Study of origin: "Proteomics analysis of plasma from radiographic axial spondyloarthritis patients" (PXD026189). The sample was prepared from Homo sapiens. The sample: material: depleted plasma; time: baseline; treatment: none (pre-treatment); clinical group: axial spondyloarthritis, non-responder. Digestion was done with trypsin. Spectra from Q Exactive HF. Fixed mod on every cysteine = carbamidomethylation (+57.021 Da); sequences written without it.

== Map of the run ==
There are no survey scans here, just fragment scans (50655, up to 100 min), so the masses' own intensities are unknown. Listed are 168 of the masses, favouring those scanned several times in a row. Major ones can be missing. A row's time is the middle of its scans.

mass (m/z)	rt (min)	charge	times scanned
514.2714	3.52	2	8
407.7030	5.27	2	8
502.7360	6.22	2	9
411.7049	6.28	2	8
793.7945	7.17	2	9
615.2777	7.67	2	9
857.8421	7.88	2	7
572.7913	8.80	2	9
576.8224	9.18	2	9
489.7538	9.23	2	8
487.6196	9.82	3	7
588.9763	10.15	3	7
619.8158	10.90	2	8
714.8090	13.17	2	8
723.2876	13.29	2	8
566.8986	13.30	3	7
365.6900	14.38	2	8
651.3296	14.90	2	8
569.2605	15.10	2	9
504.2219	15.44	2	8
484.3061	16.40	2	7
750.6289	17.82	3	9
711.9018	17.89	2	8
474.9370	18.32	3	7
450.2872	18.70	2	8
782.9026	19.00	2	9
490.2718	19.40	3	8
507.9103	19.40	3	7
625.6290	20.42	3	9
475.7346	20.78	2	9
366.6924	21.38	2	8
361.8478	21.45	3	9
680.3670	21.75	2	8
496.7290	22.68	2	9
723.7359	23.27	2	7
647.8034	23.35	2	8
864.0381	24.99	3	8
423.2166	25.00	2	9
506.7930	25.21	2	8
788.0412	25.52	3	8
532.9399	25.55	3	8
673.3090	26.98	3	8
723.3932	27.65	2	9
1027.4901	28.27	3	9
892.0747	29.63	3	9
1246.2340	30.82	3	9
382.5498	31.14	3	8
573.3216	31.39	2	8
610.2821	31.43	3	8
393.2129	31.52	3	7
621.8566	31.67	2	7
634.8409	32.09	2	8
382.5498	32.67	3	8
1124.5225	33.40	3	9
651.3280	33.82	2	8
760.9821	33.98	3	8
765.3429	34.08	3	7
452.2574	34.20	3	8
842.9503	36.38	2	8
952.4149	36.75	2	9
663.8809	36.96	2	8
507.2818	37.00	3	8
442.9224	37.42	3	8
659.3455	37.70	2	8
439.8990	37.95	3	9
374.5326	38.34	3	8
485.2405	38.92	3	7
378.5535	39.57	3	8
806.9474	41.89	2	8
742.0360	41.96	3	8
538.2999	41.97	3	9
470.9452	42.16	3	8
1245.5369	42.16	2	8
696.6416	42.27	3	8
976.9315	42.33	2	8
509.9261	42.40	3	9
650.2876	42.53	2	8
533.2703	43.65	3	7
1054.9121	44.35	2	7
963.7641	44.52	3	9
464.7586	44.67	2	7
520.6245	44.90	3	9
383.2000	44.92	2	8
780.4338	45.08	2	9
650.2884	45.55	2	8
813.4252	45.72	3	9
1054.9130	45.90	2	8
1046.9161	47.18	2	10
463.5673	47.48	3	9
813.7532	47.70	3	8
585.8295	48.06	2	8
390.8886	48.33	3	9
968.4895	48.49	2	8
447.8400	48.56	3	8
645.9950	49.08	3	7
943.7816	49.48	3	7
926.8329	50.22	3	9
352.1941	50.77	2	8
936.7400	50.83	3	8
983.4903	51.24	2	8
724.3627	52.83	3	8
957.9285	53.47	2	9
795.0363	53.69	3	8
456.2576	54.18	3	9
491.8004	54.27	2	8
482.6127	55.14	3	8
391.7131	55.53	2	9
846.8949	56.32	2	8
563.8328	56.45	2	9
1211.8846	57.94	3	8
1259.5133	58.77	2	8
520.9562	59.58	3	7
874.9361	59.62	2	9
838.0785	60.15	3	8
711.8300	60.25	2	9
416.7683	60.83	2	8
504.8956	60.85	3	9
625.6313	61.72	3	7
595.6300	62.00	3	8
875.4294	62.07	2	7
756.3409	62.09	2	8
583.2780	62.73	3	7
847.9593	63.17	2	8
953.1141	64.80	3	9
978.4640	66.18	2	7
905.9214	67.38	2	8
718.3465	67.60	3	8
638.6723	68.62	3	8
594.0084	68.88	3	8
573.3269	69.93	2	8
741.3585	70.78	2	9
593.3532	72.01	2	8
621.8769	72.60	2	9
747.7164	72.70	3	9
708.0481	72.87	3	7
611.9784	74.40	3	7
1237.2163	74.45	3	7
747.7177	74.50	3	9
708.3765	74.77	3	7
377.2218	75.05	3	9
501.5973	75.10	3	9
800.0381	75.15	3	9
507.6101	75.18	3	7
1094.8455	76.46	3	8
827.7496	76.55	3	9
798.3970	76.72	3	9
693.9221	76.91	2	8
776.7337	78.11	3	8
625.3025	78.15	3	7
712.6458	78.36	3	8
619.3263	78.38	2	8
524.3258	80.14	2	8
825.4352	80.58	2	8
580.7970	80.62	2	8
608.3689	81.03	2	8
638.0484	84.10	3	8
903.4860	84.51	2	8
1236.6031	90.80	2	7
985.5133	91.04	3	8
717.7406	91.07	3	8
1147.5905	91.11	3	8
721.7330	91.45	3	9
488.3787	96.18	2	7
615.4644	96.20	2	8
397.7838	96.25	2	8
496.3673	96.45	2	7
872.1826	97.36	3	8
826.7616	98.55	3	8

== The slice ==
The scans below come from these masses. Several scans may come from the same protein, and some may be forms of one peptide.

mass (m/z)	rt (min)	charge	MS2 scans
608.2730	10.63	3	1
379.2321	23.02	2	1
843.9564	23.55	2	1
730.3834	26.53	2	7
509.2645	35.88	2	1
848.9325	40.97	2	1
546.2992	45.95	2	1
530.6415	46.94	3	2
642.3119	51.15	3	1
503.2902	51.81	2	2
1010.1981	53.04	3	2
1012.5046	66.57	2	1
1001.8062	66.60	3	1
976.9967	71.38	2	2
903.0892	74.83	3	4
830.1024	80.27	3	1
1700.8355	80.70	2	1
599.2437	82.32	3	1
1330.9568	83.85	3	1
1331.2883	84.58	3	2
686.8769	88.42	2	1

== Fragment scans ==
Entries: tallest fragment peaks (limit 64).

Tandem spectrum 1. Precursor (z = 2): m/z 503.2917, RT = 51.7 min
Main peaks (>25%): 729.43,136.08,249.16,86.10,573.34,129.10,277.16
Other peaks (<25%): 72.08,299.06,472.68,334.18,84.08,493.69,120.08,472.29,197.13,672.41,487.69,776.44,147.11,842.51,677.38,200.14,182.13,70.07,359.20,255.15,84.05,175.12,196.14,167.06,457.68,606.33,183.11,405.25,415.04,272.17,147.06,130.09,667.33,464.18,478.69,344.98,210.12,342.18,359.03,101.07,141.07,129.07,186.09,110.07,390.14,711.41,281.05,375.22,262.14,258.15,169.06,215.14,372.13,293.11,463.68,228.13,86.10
Matched peaks: y(7) at 729.43 | immonium Y at 136.08 | a(2) at 249.16 | immonium L/I at 86.10 | y(5) at 573.34 | b(2) at 277.16 | immonium V at 72.08 | b(3) at 334.18 | y(4) at 472.29 | internal TL-H2O at 197.13 | y(6) at 672.41 | y(8) at 842.51 | immonium P at 70.07 | y(3) at 359.20 | y(2)-NH3 at 255.15 | y(1) at 175.12 | y(2) at 272.17 | y(3)-NH3 at 342.18 | internal GVT at 258.15 | internal TL at 215.14 | y(4)-NH3(2+) at 228.13
Best hit: YLGVTLSPR
Confidence: 99%

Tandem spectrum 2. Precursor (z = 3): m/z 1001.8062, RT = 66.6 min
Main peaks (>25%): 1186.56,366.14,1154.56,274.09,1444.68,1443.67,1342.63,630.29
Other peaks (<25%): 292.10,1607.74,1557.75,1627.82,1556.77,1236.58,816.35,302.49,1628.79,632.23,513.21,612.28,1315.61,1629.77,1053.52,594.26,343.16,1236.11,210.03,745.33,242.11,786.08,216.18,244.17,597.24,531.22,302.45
Matched peaks: y(22)(2+) at 1186.56 | y(22)-CH4SO(2+) at 1154.56 | y(13) 13C at 1444.68 | y(13) at 1443.67 | y(12) at 1342.63 | b(7) at 630.29 | y(15) at 1627.82 | y(14) at 1556.77 | internal PGDSM(ox)Q at 632.23 | b(6)-H2O at 513.21 | b(7)-H2O at 612.28 | internal PSSA at 343.16 | y(23)(2+) at 1236.11 | internal GPS at 242.11 | b(6) at 531.22
Best hit: MGPSSAVPGDSM(ox)QLAITGGNEEGFFTTRK with an M+2 precursor
Confidence: 35%
Alternative assignments: MGPSSAVP(ox)GDSMQLAITGGNEEGFFTTRK with an M+2 precursor (prob. 20%); none of these (prob. 45%)

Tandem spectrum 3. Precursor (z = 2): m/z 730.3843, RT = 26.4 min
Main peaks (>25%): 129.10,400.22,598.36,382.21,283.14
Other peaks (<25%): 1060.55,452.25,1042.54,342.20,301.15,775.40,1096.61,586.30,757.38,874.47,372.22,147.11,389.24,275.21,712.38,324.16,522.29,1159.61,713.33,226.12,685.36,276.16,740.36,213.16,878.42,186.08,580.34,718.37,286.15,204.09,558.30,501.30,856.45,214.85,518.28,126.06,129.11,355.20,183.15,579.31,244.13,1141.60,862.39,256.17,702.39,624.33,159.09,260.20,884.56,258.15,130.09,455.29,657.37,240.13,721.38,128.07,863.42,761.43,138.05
Matched peaks: y(1)-H2O at 129.10 | b(4) at 400.22 | b(4)-H2O at 382.21 | b(3)-H2O at 283.14 | y(9) at 1060.55 | y(9)-H2O at 1042.54 | b(3) at 301.15 | a(4) at 372.22 | y(1) at 147.11 | y(3) at 389.24 | y(10) at 1159.61 | b(2)-H2O at 226.12 | b(2) at 244.13 | y(10)-H2O at 1141.60 | y(2) at 260.20 | y(1)-NH3 at 130.09 | parent-H2O(2+) at 721.38
Best hit: KN(deam)GVN(deam)EAKIDEIK
Confidence: 85%
Alternative assignments: none of these (prob. 15%)

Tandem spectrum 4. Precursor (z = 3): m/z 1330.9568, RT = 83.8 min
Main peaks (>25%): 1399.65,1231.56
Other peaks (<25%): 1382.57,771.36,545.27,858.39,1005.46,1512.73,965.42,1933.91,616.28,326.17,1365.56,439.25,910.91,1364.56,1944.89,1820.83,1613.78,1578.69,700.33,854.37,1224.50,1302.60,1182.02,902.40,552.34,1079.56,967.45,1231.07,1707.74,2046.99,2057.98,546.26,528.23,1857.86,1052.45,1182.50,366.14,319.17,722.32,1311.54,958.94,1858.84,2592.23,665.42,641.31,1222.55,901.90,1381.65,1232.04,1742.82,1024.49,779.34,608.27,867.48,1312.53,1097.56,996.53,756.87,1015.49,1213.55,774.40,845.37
Matched peaks: y(13) at 1399.65 | y(11) at 1231.56 | b(13) at 1382.57 | y(7) at 771.36 | y(5) at 545.27 | y(8) at 858.39 | y(9) at 1005.46 | y(14) at 1512.73 | b(8) at 965.42 | b(18) at 1933.91 | y(11)(2+) at 616.28 | internal PVE at 326.17 | b(13)-NH3 at 1365.56 | internal PVEL at 439.25 | b(17)(2+) at 910.91 | b(13)-H2O at 1364.56 | y(18) at 1944.89 | b(17) at 1820.83 | y(15) at 1613.78 | b(15) at 1578.69 | y(13)(2+) at 700.33 | b(16)(2+) at 854.37 | b(11) at 1224.50 | y(12) at 1302.60 | b(17)-NH3(2+) at 902.40 | internal PVELI at 552.34 | b(18)(2+) at 967.45 | b(23)-H2O(2+) at 1231.07 | b(16) at 1707.74 | b(19) at 2046.99 | y(19) at 2057.98 | y(17) at 1857.86 | b(9) at 1052.45 | y(3) at 319.17 | b(6) at 722.32 | b(12) at 1311.54 | b(18)-NH3(2+) at 958.94 | b(24) at 2592.23 | internal PVELIL at 665.42 | b(17)-H2O(2+) at 901.90 | y(13)-H2O at 1381.65 | y(16) at 1742.82 | b(7) at 779.34 | b(5) at 608.27 | y(14)(2+) at 756.87 | b(19)-NH3(2+) at 1015.49 | y(11)-H2O at 1213.55 | b(16)-H2O(2+) at 845.37
Best hit: LHDNQNGWSGDSAPVELILSDETLPAPEFSPEPESGR
Confidence: 99%

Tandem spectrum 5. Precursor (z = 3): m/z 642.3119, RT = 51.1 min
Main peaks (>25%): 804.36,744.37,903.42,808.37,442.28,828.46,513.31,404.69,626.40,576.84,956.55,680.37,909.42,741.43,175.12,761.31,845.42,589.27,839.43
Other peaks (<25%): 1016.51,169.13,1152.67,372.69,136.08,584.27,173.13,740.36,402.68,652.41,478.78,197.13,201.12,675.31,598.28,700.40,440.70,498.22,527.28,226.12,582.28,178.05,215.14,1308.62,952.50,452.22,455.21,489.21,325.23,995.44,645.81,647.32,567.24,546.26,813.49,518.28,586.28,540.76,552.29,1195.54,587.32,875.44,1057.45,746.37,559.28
Matched peaks: b(6) at 804.36 | b(7) at 903.42 | y(6) at 808.37 | y(6)(2+) at 404.69 | y(7) at 909.42 | y(1) at 175.12 | b(7)-CH4SO at 839.43 | b(8) at 1016.51 | b(6)-CH4SO at 740.36 | b(6)(2+) at 402.68 | b(5) at 675.31 | y(3)(2+) at 226.12 | y(4) at 582.28 | b(7)(2+) at 452.22 | y(7)(2+) at 455.21 | a(5) at 647.32 | y(9)-H2O(2+) at 552.29 | a(7) at 875.44 | b(9)(2+) at 559.28
Best hit: M(ox)REIEEVLTPEMLM(diox)R
Confidence: 50%
Alternative assignments: M(ox)REIEEVLTPEM(diox)LMR (prob. 40%)

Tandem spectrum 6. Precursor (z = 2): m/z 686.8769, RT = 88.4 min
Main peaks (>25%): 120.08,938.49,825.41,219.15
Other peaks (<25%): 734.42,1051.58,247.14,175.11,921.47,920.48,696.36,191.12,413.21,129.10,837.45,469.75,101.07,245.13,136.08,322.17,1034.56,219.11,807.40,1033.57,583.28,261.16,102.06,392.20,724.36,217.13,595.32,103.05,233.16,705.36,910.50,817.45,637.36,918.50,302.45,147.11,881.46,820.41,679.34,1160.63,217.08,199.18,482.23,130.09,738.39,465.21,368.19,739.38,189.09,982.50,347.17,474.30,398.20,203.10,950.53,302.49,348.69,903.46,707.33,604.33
Matched peaks: immonium F at 120.08 | b(10) at 938.49 | b(9) at 825.41 | internal FV-CO at 219.15 | b(11) at 1051.58 | internal FV at 247.14 | y(2) at 175.11 | b(10)-NH3 at 921.47 | b(10)-H2O at 920.48 | b(8) at 696.36 | y(3) at 322.17 | b(11)-NH3 at 1034.56 | b(9)-H2O at 807.40 | b(11)-H2O at 1033.57 | b(7) at 583.28 | internal IF at 261.16 | immonium E at 102.06 | internal IF-CO at 233.16 | a(10) at 910.50 | b(8)-NH3 at 679.34 | internal PGAAAN at 482.23 | internal PGAAA at 368.19 | b(5) at 398.20
Best hit: TPGAAANLELIFVG
Confidence: 99%

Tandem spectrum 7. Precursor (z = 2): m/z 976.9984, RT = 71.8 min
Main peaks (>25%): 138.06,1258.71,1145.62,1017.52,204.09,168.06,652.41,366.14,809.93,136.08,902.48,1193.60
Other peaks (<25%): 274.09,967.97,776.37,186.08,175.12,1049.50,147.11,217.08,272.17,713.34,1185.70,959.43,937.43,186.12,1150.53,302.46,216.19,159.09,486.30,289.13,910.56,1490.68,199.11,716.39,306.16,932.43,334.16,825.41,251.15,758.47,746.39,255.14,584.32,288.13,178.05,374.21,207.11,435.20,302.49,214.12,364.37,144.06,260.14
Matched peaks: y(11) at 1258.71 | y(10) at 1145.62 | y(9) at 1017.52 | y(14)(2+) at 809.93 | y(8) at 902.48 | parent-NH3(2+) at 967.97 | y(1) at 175.12 | y(2) at 272.17 | immonium W at 159.09 | y(4) at 486.30 | y(6) at 716.39 | a(2) at 306.16 | b(2) at 334.16 | y(2)-NH3 at 255.14 | b(3) at 435.20
Best hit: WFTCVLKDSVTETLPR with an M+1 precursor
Confidence: 99%

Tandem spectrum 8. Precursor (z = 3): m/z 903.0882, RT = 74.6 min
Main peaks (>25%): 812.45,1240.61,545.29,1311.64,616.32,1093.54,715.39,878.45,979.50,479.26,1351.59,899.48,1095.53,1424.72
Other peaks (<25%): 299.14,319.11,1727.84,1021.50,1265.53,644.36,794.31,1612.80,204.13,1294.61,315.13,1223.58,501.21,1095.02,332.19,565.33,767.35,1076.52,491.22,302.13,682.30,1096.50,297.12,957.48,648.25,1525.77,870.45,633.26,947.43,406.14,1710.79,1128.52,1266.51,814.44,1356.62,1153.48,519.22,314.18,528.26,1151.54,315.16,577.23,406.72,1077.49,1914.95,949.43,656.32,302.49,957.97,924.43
Matched peaks: y(10) at 1240.61 | y(11) at 1311.64 | y(5) at 616.32 | y(9) at 1093.54 | y(6) at 715.39 | y(7) at 878.45 | y(8) at 979.50 | y(4) at 479.26 | y(20)(2+) 13C at 1095.53 | y(12) at 1424.72 | b(3) at 319.11 | y(15) at 1727.84 | y(19)(2+) at 1021.50 | b(13)-H2O at 1265.53 | b(8) at 794.31 | y(14) at 1612.80 | y(2) at 204.13 | y(11)-NH3 at 1294.61 | y(10)-NH3 at 1223.58 | b(5)-H2O at 501.21 | y(20)(2+) at 1095.02 | y(3) at 332.19 | y(9)-NH3 at 1076.52 | a(5) at 491.22 | internal SVD at 302.13 | y(17)(2+) at 957.48 | b(6)-H2O at 648.25 | y(13) at 1525.77 | b(4) at 406.14 | y(15)-NH3 at 1710.79 | b(5) at 519.22 | y(3)-H2O at 314.18 | y(3)-NH3 at 315.16 | y(11)(2+) at 656.32
Best hit: TGCSLM(ox)GASVDSTLAFNTYVHFQGK
Confidence: 99%

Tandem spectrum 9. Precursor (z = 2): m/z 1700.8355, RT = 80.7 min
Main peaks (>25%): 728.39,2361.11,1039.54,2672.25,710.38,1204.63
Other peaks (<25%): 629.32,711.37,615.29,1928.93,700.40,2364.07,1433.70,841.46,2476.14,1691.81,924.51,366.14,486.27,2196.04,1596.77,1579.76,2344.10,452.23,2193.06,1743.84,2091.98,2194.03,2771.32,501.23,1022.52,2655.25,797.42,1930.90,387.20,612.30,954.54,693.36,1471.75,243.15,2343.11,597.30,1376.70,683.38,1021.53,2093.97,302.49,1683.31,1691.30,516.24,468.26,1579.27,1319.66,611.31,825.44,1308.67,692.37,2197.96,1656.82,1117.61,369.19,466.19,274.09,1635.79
Matched peaks: no ion series assigned
Best hit: no reliable match

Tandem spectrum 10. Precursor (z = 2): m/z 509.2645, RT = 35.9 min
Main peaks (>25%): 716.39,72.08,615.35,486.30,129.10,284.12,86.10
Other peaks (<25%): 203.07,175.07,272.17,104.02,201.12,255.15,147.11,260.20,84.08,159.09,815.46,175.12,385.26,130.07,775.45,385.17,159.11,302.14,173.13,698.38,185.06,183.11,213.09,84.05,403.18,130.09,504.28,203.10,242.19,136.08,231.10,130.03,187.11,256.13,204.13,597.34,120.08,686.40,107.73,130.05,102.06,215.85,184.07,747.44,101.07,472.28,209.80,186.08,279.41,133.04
Matched peaks: y(6) at 716.39 | immonium V at 72.08 | y(5) at 615.35 | y(4) at 486.30 | b(3)-H2O at 284.12 | immonium L/I at 86.10 | b(2) at 203.07 | a(2) at 175.07 | y(2) at 272.17 | internal VT at 201.12 | y(2)-NH3 at 255.15 | y(7) at 815.46 | y(1) at 175.12 | y(3) at 385.26 | b(4)-H2O at 385.17 | internal SV-CO at 159.11 | b(3) at 302.14 | internal VT-CO at 173.13 | y(6)-H2O at 698.38 | b(2)-H2O at 185.06 | internal VT-H2O at 183.11 | internal TE-H2O at 213.09 | immonium E-H2O at 84.05 | b(4) at 403.18 | internal TE-CO at 203.10 | internal TE at 231.10 | internal SV at 187.11 | y(5)-H2O at 597.34 | immonium E at 102.06
Best hit: DSVTETLPR
Confidence: 99%

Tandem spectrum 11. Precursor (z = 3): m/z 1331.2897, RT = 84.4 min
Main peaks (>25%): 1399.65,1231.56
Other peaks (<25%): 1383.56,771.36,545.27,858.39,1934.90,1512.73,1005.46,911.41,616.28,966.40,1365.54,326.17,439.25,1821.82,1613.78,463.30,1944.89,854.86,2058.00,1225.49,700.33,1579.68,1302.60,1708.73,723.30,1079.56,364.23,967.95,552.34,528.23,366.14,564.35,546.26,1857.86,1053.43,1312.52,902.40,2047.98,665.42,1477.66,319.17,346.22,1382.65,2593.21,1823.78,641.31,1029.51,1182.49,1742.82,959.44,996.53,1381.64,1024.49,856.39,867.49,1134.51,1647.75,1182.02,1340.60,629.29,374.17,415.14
Compared with scan 4, this peptide measures about 1.00 Da heavier. Recurring here: scan 4's y(12), y(13), y(13)(2+), y(14), y(15), y(16), y(17) and y(18). Shifted by that mass: scan 4's b(6) to 723.30, b(8) to 966.40, b(9) to 1053.43, b(11) to 1225.49, b(12) to 1312.52.
Matched peaks: y(13) at 1399.65 | y(11) at 1231.56 | b(13) at 1383.56 | y(7) at 771.36 | y(5) at 545.27 | y(8) at 858.39 | b(18) at 1934.90 | y(14) at 1512.73 | y(9) at 1005.46 | b(17)(2+) at 911.41 | y(11)(2+) at 616.28 | b(8) at 966.40 | b(13)-H2O at 1365.54 | internal PVE at 326.17 | internal PVEL at 439.25 | y(15) at 1613.78 | y(18) at 1944.89 | b(16)(2+) at 854.86 | b(11) at 1225.49 | y(13)(2+) at 700.33 | b(15) at 1579.68 | y(12) at 1302.60 | b(16) at 1708.73 | b(6) at 723.30 | b(18)(2+) at 967.95 | internal PVELI at 552.34 | y(17) at 1857.86 | b(9) at 1053.43 | b(12) at 1312.52 | b(17)-H2O(2+) at 902.40 | b(19) at 2047.98 | internal PVELIL at 665.42 | y(3) at 319.17 | y(13)-H2O 13C at 1382.65 | b(24) at 2593.21 | y(16) at 1742.82 | y(13)-H2O at 1381.64 | b(19)(2+) at 1024.49 | y(10) at 1134.51 | internal PAPEFS at 629.29 | internal PEF at 374.17
Best hit: LHDNQN(deam)GWSGDSAPVELILSDETLPAPEFSPEPESGR
Confidence: 70%
Alternative assignments: LHDNQ(deam)NGWSGDSAPVELILSDETLPAPEFSPEPESGR (prob. 15%); LHDN(deam)QNGWSGDSAPVELILSDETLPAPEFSPEPESGR (prob. 10%)

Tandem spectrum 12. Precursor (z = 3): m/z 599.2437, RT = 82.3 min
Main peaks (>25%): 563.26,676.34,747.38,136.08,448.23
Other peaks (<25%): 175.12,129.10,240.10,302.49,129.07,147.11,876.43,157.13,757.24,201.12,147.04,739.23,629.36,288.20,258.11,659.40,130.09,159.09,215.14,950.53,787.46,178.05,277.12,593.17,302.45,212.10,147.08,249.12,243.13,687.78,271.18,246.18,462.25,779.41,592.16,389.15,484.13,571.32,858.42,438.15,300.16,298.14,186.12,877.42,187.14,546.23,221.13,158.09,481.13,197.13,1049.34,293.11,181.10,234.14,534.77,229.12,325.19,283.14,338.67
Matched peaks: y(4) at 563.26 | y(5) at 676.34 | y(6) at 747.38 | immonium Y at 136.08 | y(3) at 448.23 | y(1) at 175.12 | b(2)-H2O at 240.10 | y(7) at 876.43 | b(6) at 757.24 | internal LD-CO at 201.12 | b(6)-H2O at 739.23 | y(2) at 288.20 | b(2) at 258.11 | y(2)-NH3 at 271.18 | b(5)-H2O at 592.16 | internal LDC at 389.15 | y(7)-H2O at 858.42 | internal ALD at 300.16 | y(4)-NH3 at 546.23 | y(1)-NH3 at 158.09 | internal QLGE(fe) at 481.13 | b(8) at 1049.34 | internal YE at 293.11 | internal LD at 229.12 | y(5)(2+) at 338.67
Best hit: EQLGEFYEALDCLR plus an iron(III) ion in place of three protons (+52.911 Da), site not determined
Confidence: 90%

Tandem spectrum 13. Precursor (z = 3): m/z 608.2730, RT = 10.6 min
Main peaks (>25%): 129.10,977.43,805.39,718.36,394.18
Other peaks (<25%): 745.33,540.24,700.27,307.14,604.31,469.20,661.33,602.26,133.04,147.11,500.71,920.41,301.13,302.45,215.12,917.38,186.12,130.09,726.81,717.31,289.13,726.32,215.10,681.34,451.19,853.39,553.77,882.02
Matched peaks: y(1)-H2O at 129.10 | y(10) at 977.43 | y(8) at 805.39 | y(7) at 718.36 | y(3) at 394.18 | b(6)-H2O at 540.24 | b(7)-H2O at 700.27 | y(2) at 307.14 | y(5) at 604.31 | b(5)-H2O at 469.20 | y(6) at 661.33 | parent-H2O(3+) at 602.26 | immonium C(cam) at 133.04 | y(1) at 147.11 | b(10)-H2O(2+) at 500.71 | y(9) at 920.41 | internal GK at 186.12 | y(1)-NH3 at 130.09 | y(14)(2+) 13C at 726.81 | y(14)-H2O(2+) at 717.31 | y(2)-H2O at 289.13 | y(14)(2+) at 726.32
Best hit: EGGKDACKGDSGGPLSCK
Confidence: 99%

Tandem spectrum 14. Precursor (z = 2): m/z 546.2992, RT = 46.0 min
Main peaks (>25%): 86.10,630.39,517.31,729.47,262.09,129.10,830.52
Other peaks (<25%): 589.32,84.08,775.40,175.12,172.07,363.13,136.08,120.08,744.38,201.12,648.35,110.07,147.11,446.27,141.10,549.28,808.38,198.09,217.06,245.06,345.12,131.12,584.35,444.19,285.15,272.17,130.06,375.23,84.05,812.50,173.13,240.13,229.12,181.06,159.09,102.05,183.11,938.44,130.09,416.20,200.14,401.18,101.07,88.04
Matched peaks: immonium L/I at 86.10 | y(6) at 630.39 | y(5) at 517.31 | y(7) at 729.47 | b(2) at 262.09 | y(8) at 830.52 | y(1) at 175.12 | b(3) at 363.13 | internal TV at 201.12 | y(4) at 446.27 | b(2)-CH4SO at 198.09 | b(2)-NH3 at 245.06 | b(3)-H2O at 345.12 | b(4)-H2O at 444.19 | y(3) at 375.23 | y(8)-H2O at 812.50 | internal TV-CO at 173.13 | internal TV-H2O at 183.11
Best hit: M(ox)NTVIAALSR
Confidence: 99%

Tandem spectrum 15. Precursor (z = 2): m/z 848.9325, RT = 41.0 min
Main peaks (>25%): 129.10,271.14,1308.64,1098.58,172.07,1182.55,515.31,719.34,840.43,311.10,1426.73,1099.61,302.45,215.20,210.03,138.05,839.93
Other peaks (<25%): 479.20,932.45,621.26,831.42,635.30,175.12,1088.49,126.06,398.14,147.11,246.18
Matched peaks: y(1)-H2O at 129.10 | b(3) at 271.14 | y(10) at 1098.58 | b(2) at 172.07 | b(11) at 1182.55 | y(5) at 515.31 | b(14)(2+) at 719.34 | parent-NH3(2+) at 840.43 | y(13) at 1426.73 | parent-H2O(2+) at 839.93 | b(9) at 932.45 | b(12)(2+) at 635.30 | y(1) at 147.11
Best hit: NGVAQEPVHLDSPAIK, carrying a sodium ion in place of a proton (+21.982 Da) at an undetermined site
Confidence: 90%

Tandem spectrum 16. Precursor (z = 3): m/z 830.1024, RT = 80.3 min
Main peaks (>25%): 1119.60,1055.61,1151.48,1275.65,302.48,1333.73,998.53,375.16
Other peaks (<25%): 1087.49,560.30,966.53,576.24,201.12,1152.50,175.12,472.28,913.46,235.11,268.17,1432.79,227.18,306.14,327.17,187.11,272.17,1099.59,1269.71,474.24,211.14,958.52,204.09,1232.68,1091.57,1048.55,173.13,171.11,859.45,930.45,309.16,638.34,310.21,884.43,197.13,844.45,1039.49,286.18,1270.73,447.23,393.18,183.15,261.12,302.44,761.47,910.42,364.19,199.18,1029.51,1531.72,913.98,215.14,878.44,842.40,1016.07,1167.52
Matched peaks: y(9) at 1119.60 | y(11) at 1333.73 | y(17)(2+) at 998.53 | b(4)-H2O at 375.16 | y(9)(2+) at 560.30 | y(17)-CH4SO(2+) at 966.53 | y(12) at 1432.79 | b(3) at 306.14 | b(5)-H2O at 474.24 | y(10) at 1232.68 | y(19)(2+) at 1091.57 | b(4) at 393.18 | y(6) at 761.47 | internal TYV at 364.19
Best hit: SAFSVGLETYVTIPNM(ox)PIRFTK with an M+1 precursor
Confidence: 85%
Alternative assignments: none of these (prob. 15%)

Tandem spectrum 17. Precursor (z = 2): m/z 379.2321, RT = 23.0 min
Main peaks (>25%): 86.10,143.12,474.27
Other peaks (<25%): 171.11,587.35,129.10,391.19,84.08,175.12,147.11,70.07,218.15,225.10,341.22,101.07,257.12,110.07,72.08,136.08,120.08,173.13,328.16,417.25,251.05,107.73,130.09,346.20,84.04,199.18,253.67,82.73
Matched peaks: immonium L/I at 86.10 | a(2) at 143.12 | y(5) at 474.27 | b(2) at 171.11 | y(6) at 587.35 | y(1)-H2O at 129.10 | immonium K-NH3 at 84.08 | y(1) at 147.11 | y(2) at 218.15 | b(4) at 341.22 | immonium Q at 101.07 | internal GAQ at 257.12 | internal GAQA at 328.16 | y(4) at 417.25 | y(1)-NH3 at 130.09 | immonium Q-NH3 at 84.04
Best hit: GLLGAQAK
Confidence: 99%

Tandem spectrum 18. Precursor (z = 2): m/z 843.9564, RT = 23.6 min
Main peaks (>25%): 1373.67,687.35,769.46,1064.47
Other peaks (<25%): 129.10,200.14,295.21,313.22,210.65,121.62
Matched peaks: y(11) at 1373.67 | y(11)(2+) at 687.35 | y(8) at 1064.47 | b(2) at 200.14 | b(3)-H2O at 295.21 | b(3) at 313.22
Best hit: AKIPLVTNEECQKR with an M+1 precursor
Confidence: 60%
Alternative assignments: none of these (prob. 40%)

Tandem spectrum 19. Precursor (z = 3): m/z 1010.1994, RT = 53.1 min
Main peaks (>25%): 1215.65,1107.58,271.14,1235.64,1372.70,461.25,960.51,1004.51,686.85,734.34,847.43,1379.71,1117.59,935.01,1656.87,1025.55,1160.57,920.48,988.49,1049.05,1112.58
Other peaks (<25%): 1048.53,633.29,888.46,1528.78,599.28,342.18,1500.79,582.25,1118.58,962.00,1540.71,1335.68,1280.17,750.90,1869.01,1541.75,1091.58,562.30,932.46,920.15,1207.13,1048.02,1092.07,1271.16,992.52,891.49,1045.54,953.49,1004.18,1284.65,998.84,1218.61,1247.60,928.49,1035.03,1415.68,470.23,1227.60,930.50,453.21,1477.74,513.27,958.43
Matched peaks: y(22)(2+) at 1215.65 | y(10) at 1107.58 | b(3) at 271.14 | y(11) at 1235.64 | y(12) at 1372.70 | y(4) at 461.25 | y(9) at 960.51 | parent-NH3(3+) at 1004.51 | y(12)(2+) at 686.85 | y(7) at 734.34 | y(8) at 847.43 | y(25)(2+) at 1379.71 | y(20)(2+) at 1117.59 | y(17)(2+) at 935.01 | b(16) at 1656.87 | b(11) at 1160.57 | y(19)(2+) at 1049.05 | y(6) at 633.29 | b(17)-H2O(2+) at 888.46 | b(15) at 1528.78 | b(6) at 599.28 | b(4) at 342.18 | y(13) at 1500.79 | b(6)-NH3 at 582.25 | y(24)-NH3(2+) at 1335.68 | y(23)(2+) at 1280.17 | y(13)(2+) at 750.90 | y(17) at 1869.01 | b(20)(2+) at 1091.58 | internal PVHLD at 562.30 | b(9) at 932.46 | y(22)-NH3(2+) at 1207.13 | y(23)-H2O(2+) at 1271.16 | y(18)(2+) at 992.52 | y(16)(2+) at 891.49 | b(10) at 1045.54 | parent-H2O(3+) at 1004.18 | b(24)(2+) at 1284.65 | y(11)-NH3 at 1218.61 | b(12) at 1247.60 | b(19)(2+) at 1035.03 | b(14) at 1415.68 | b(5) at 470.23 | b(5)-NH3 at 453.21
Best hit: NGVAQEPVHLDSPAIKHQFLLTGDTQGR
Confidence: 90%

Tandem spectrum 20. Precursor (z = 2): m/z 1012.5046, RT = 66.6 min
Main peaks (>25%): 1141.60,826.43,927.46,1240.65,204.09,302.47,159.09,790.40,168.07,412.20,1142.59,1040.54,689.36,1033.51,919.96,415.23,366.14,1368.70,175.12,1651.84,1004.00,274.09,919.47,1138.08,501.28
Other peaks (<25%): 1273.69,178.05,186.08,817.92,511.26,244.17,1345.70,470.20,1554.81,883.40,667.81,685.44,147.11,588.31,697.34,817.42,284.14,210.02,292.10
Matched peaks: y(10) at 1141.60 | y(14)(2+) at 826.43 | y(8) at 927.46 | y(11) at 1240.65 | immonium W at 159.09 | y(7) at 790.40 | internal PWQ at 412.20 | y(9) at 1040.54 | y(6) at 689.36 | y(15)(2+) 13C at 919.96 | y(12) at 1368.70 | y(1) at 175.12 | y(14) at 1651.84 | parent-NH3(2+) at 1004.00 | y(15)(2+) at 919.47 | y(4) at 501.28 | y(14)-NH3(2+) at 817.92 | internal PWQV at 511.26 | b(4) at 470.20 | y(13) at 1554.81 | b(7) at 883.40 | y(5) at 588.31 | y(14)-H2O(2+) at 817.42 | internal WP at 284.14
Best hit: GEWPWQVTLHTTSPTQR
Confidence: 99%

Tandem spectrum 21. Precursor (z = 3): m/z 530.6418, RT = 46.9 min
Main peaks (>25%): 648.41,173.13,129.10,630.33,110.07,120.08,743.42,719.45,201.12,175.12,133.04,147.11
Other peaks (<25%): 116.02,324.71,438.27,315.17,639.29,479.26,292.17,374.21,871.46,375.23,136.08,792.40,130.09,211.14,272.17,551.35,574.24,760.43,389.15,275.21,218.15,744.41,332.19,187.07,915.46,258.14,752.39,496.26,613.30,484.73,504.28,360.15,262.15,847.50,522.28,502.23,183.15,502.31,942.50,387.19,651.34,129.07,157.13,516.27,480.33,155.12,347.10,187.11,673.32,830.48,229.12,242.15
Matched peaks: y(5) at 648.41 | y(1)-H2O at 129.10 | b(5) at 630.33 | b(6) at 743.42 | y(6) at 719.45 | immonium C(cam) at 133.04 | y(1) at 147.11 | y(5)(2+) at 324.71 | y(3) at 438.27 | internal PLY at 374.21 | b(7) at 871.46 | immonium Y at 136.08 | y(1)-NH3 at 130.09 | y(4) at 551.35 | internal CLD at 389.15 | y(2) at 275.21 | b(5)-NH3 at 613.30 | y(7) at 847.50 | internal ICLD at 502.23 | b(8) at 942.50 | y(7)-NH3 at 830.48
Best hit: KICLDLQAPLYKK
Confidence: 99%

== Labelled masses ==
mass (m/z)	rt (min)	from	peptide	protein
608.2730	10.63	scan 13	EGGKDACKGDSGGPLSCK	F11
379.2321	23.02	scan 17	GLLGAQAK	GP5
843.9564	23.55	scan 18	AKIPLVTNEECQKR with an M+1 precursor (uncertain)	F11, if the peptide is right
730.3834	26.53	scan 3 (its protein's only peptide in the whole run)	KN(deam)GVN(deam)EAKIDEIK	FAS (rests on one peptide)
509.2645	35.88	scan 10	DSVTETLPR	F11
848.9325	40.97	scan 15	NGVAQEPVHLDSPAIK + a sodium ion in place of a proton (+21.982 Da) (site open)	A1BG
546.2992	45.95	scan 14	M(ox)NTVIAALSR	SERPINA6
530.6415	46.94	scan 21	KICLDLQAPLYKK	PF4
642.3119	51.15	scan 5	M(ox)REIEEVLTPEMLM(diox)R (site uncertain)	SERPINA4
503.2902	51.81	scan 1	YLGVTLSPR	GP5
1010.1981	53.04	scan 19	NGVAQEPVHLDSPAIKHQFLLTGDTQGR	A1BG
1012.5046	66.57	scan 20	GEWPWQVTLHTTSPTQR	F11
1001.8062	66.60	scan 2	MGPSSAVPGDSM(ox)QLAITGGNEEGFFTTRK with an M+2 precursor (only a guess)	FBLN1, if the peptide is right
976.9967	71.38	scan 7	WFTCVLKDSVTETLPR with an M+1 precursor	F11
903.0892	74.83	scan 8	TGCSLM(ox)GASVDSTLAFNTYVHFQGK	AGT
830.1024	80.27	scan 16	SAFSVGLETYVTIPNM(ox)PIRFTK with an M+1 precursor	ADIPOQ
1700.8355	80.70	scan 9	unknown	-
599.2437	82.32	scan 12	EQLGEFYEALDCLR + an iron(III) ion in place of three protons (+52.911 Da) (site open)	ORM1
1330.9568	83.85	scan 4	LHDNQNGWSGDSAPVELILSDETLPAPEFSPEPESGR	A1BG
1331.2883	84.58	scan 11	LHDNQN(deam)GWSGDSAPVELILSDETLPAPEFSPEPESGR (site uncertain)	A1BG
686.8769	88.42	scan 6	TPGAAANLELIFVG	A1BG

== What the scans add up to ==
- Scans 1 and 17: 2 peptides of Platelet glycoprotein V (GP5, P40197). These scans cover residues 188-195 and 318-326 of its 560 residues.
- Scans 4, 6, 11, 15 and 19: 4 peptides of Alpha-1B-glycoprotein (A1BG, P04217). These scans cover residues 63-90, 283-319 and 448-461 of its 495 residues.
- Scans 7, 10, 13 and 20: 4 peptides of Coagulation factor XI (F11, P03951). These scans cover residues 73-88, 397-413 and 565-582 of its 625 residues. Scan 18 may belong here too.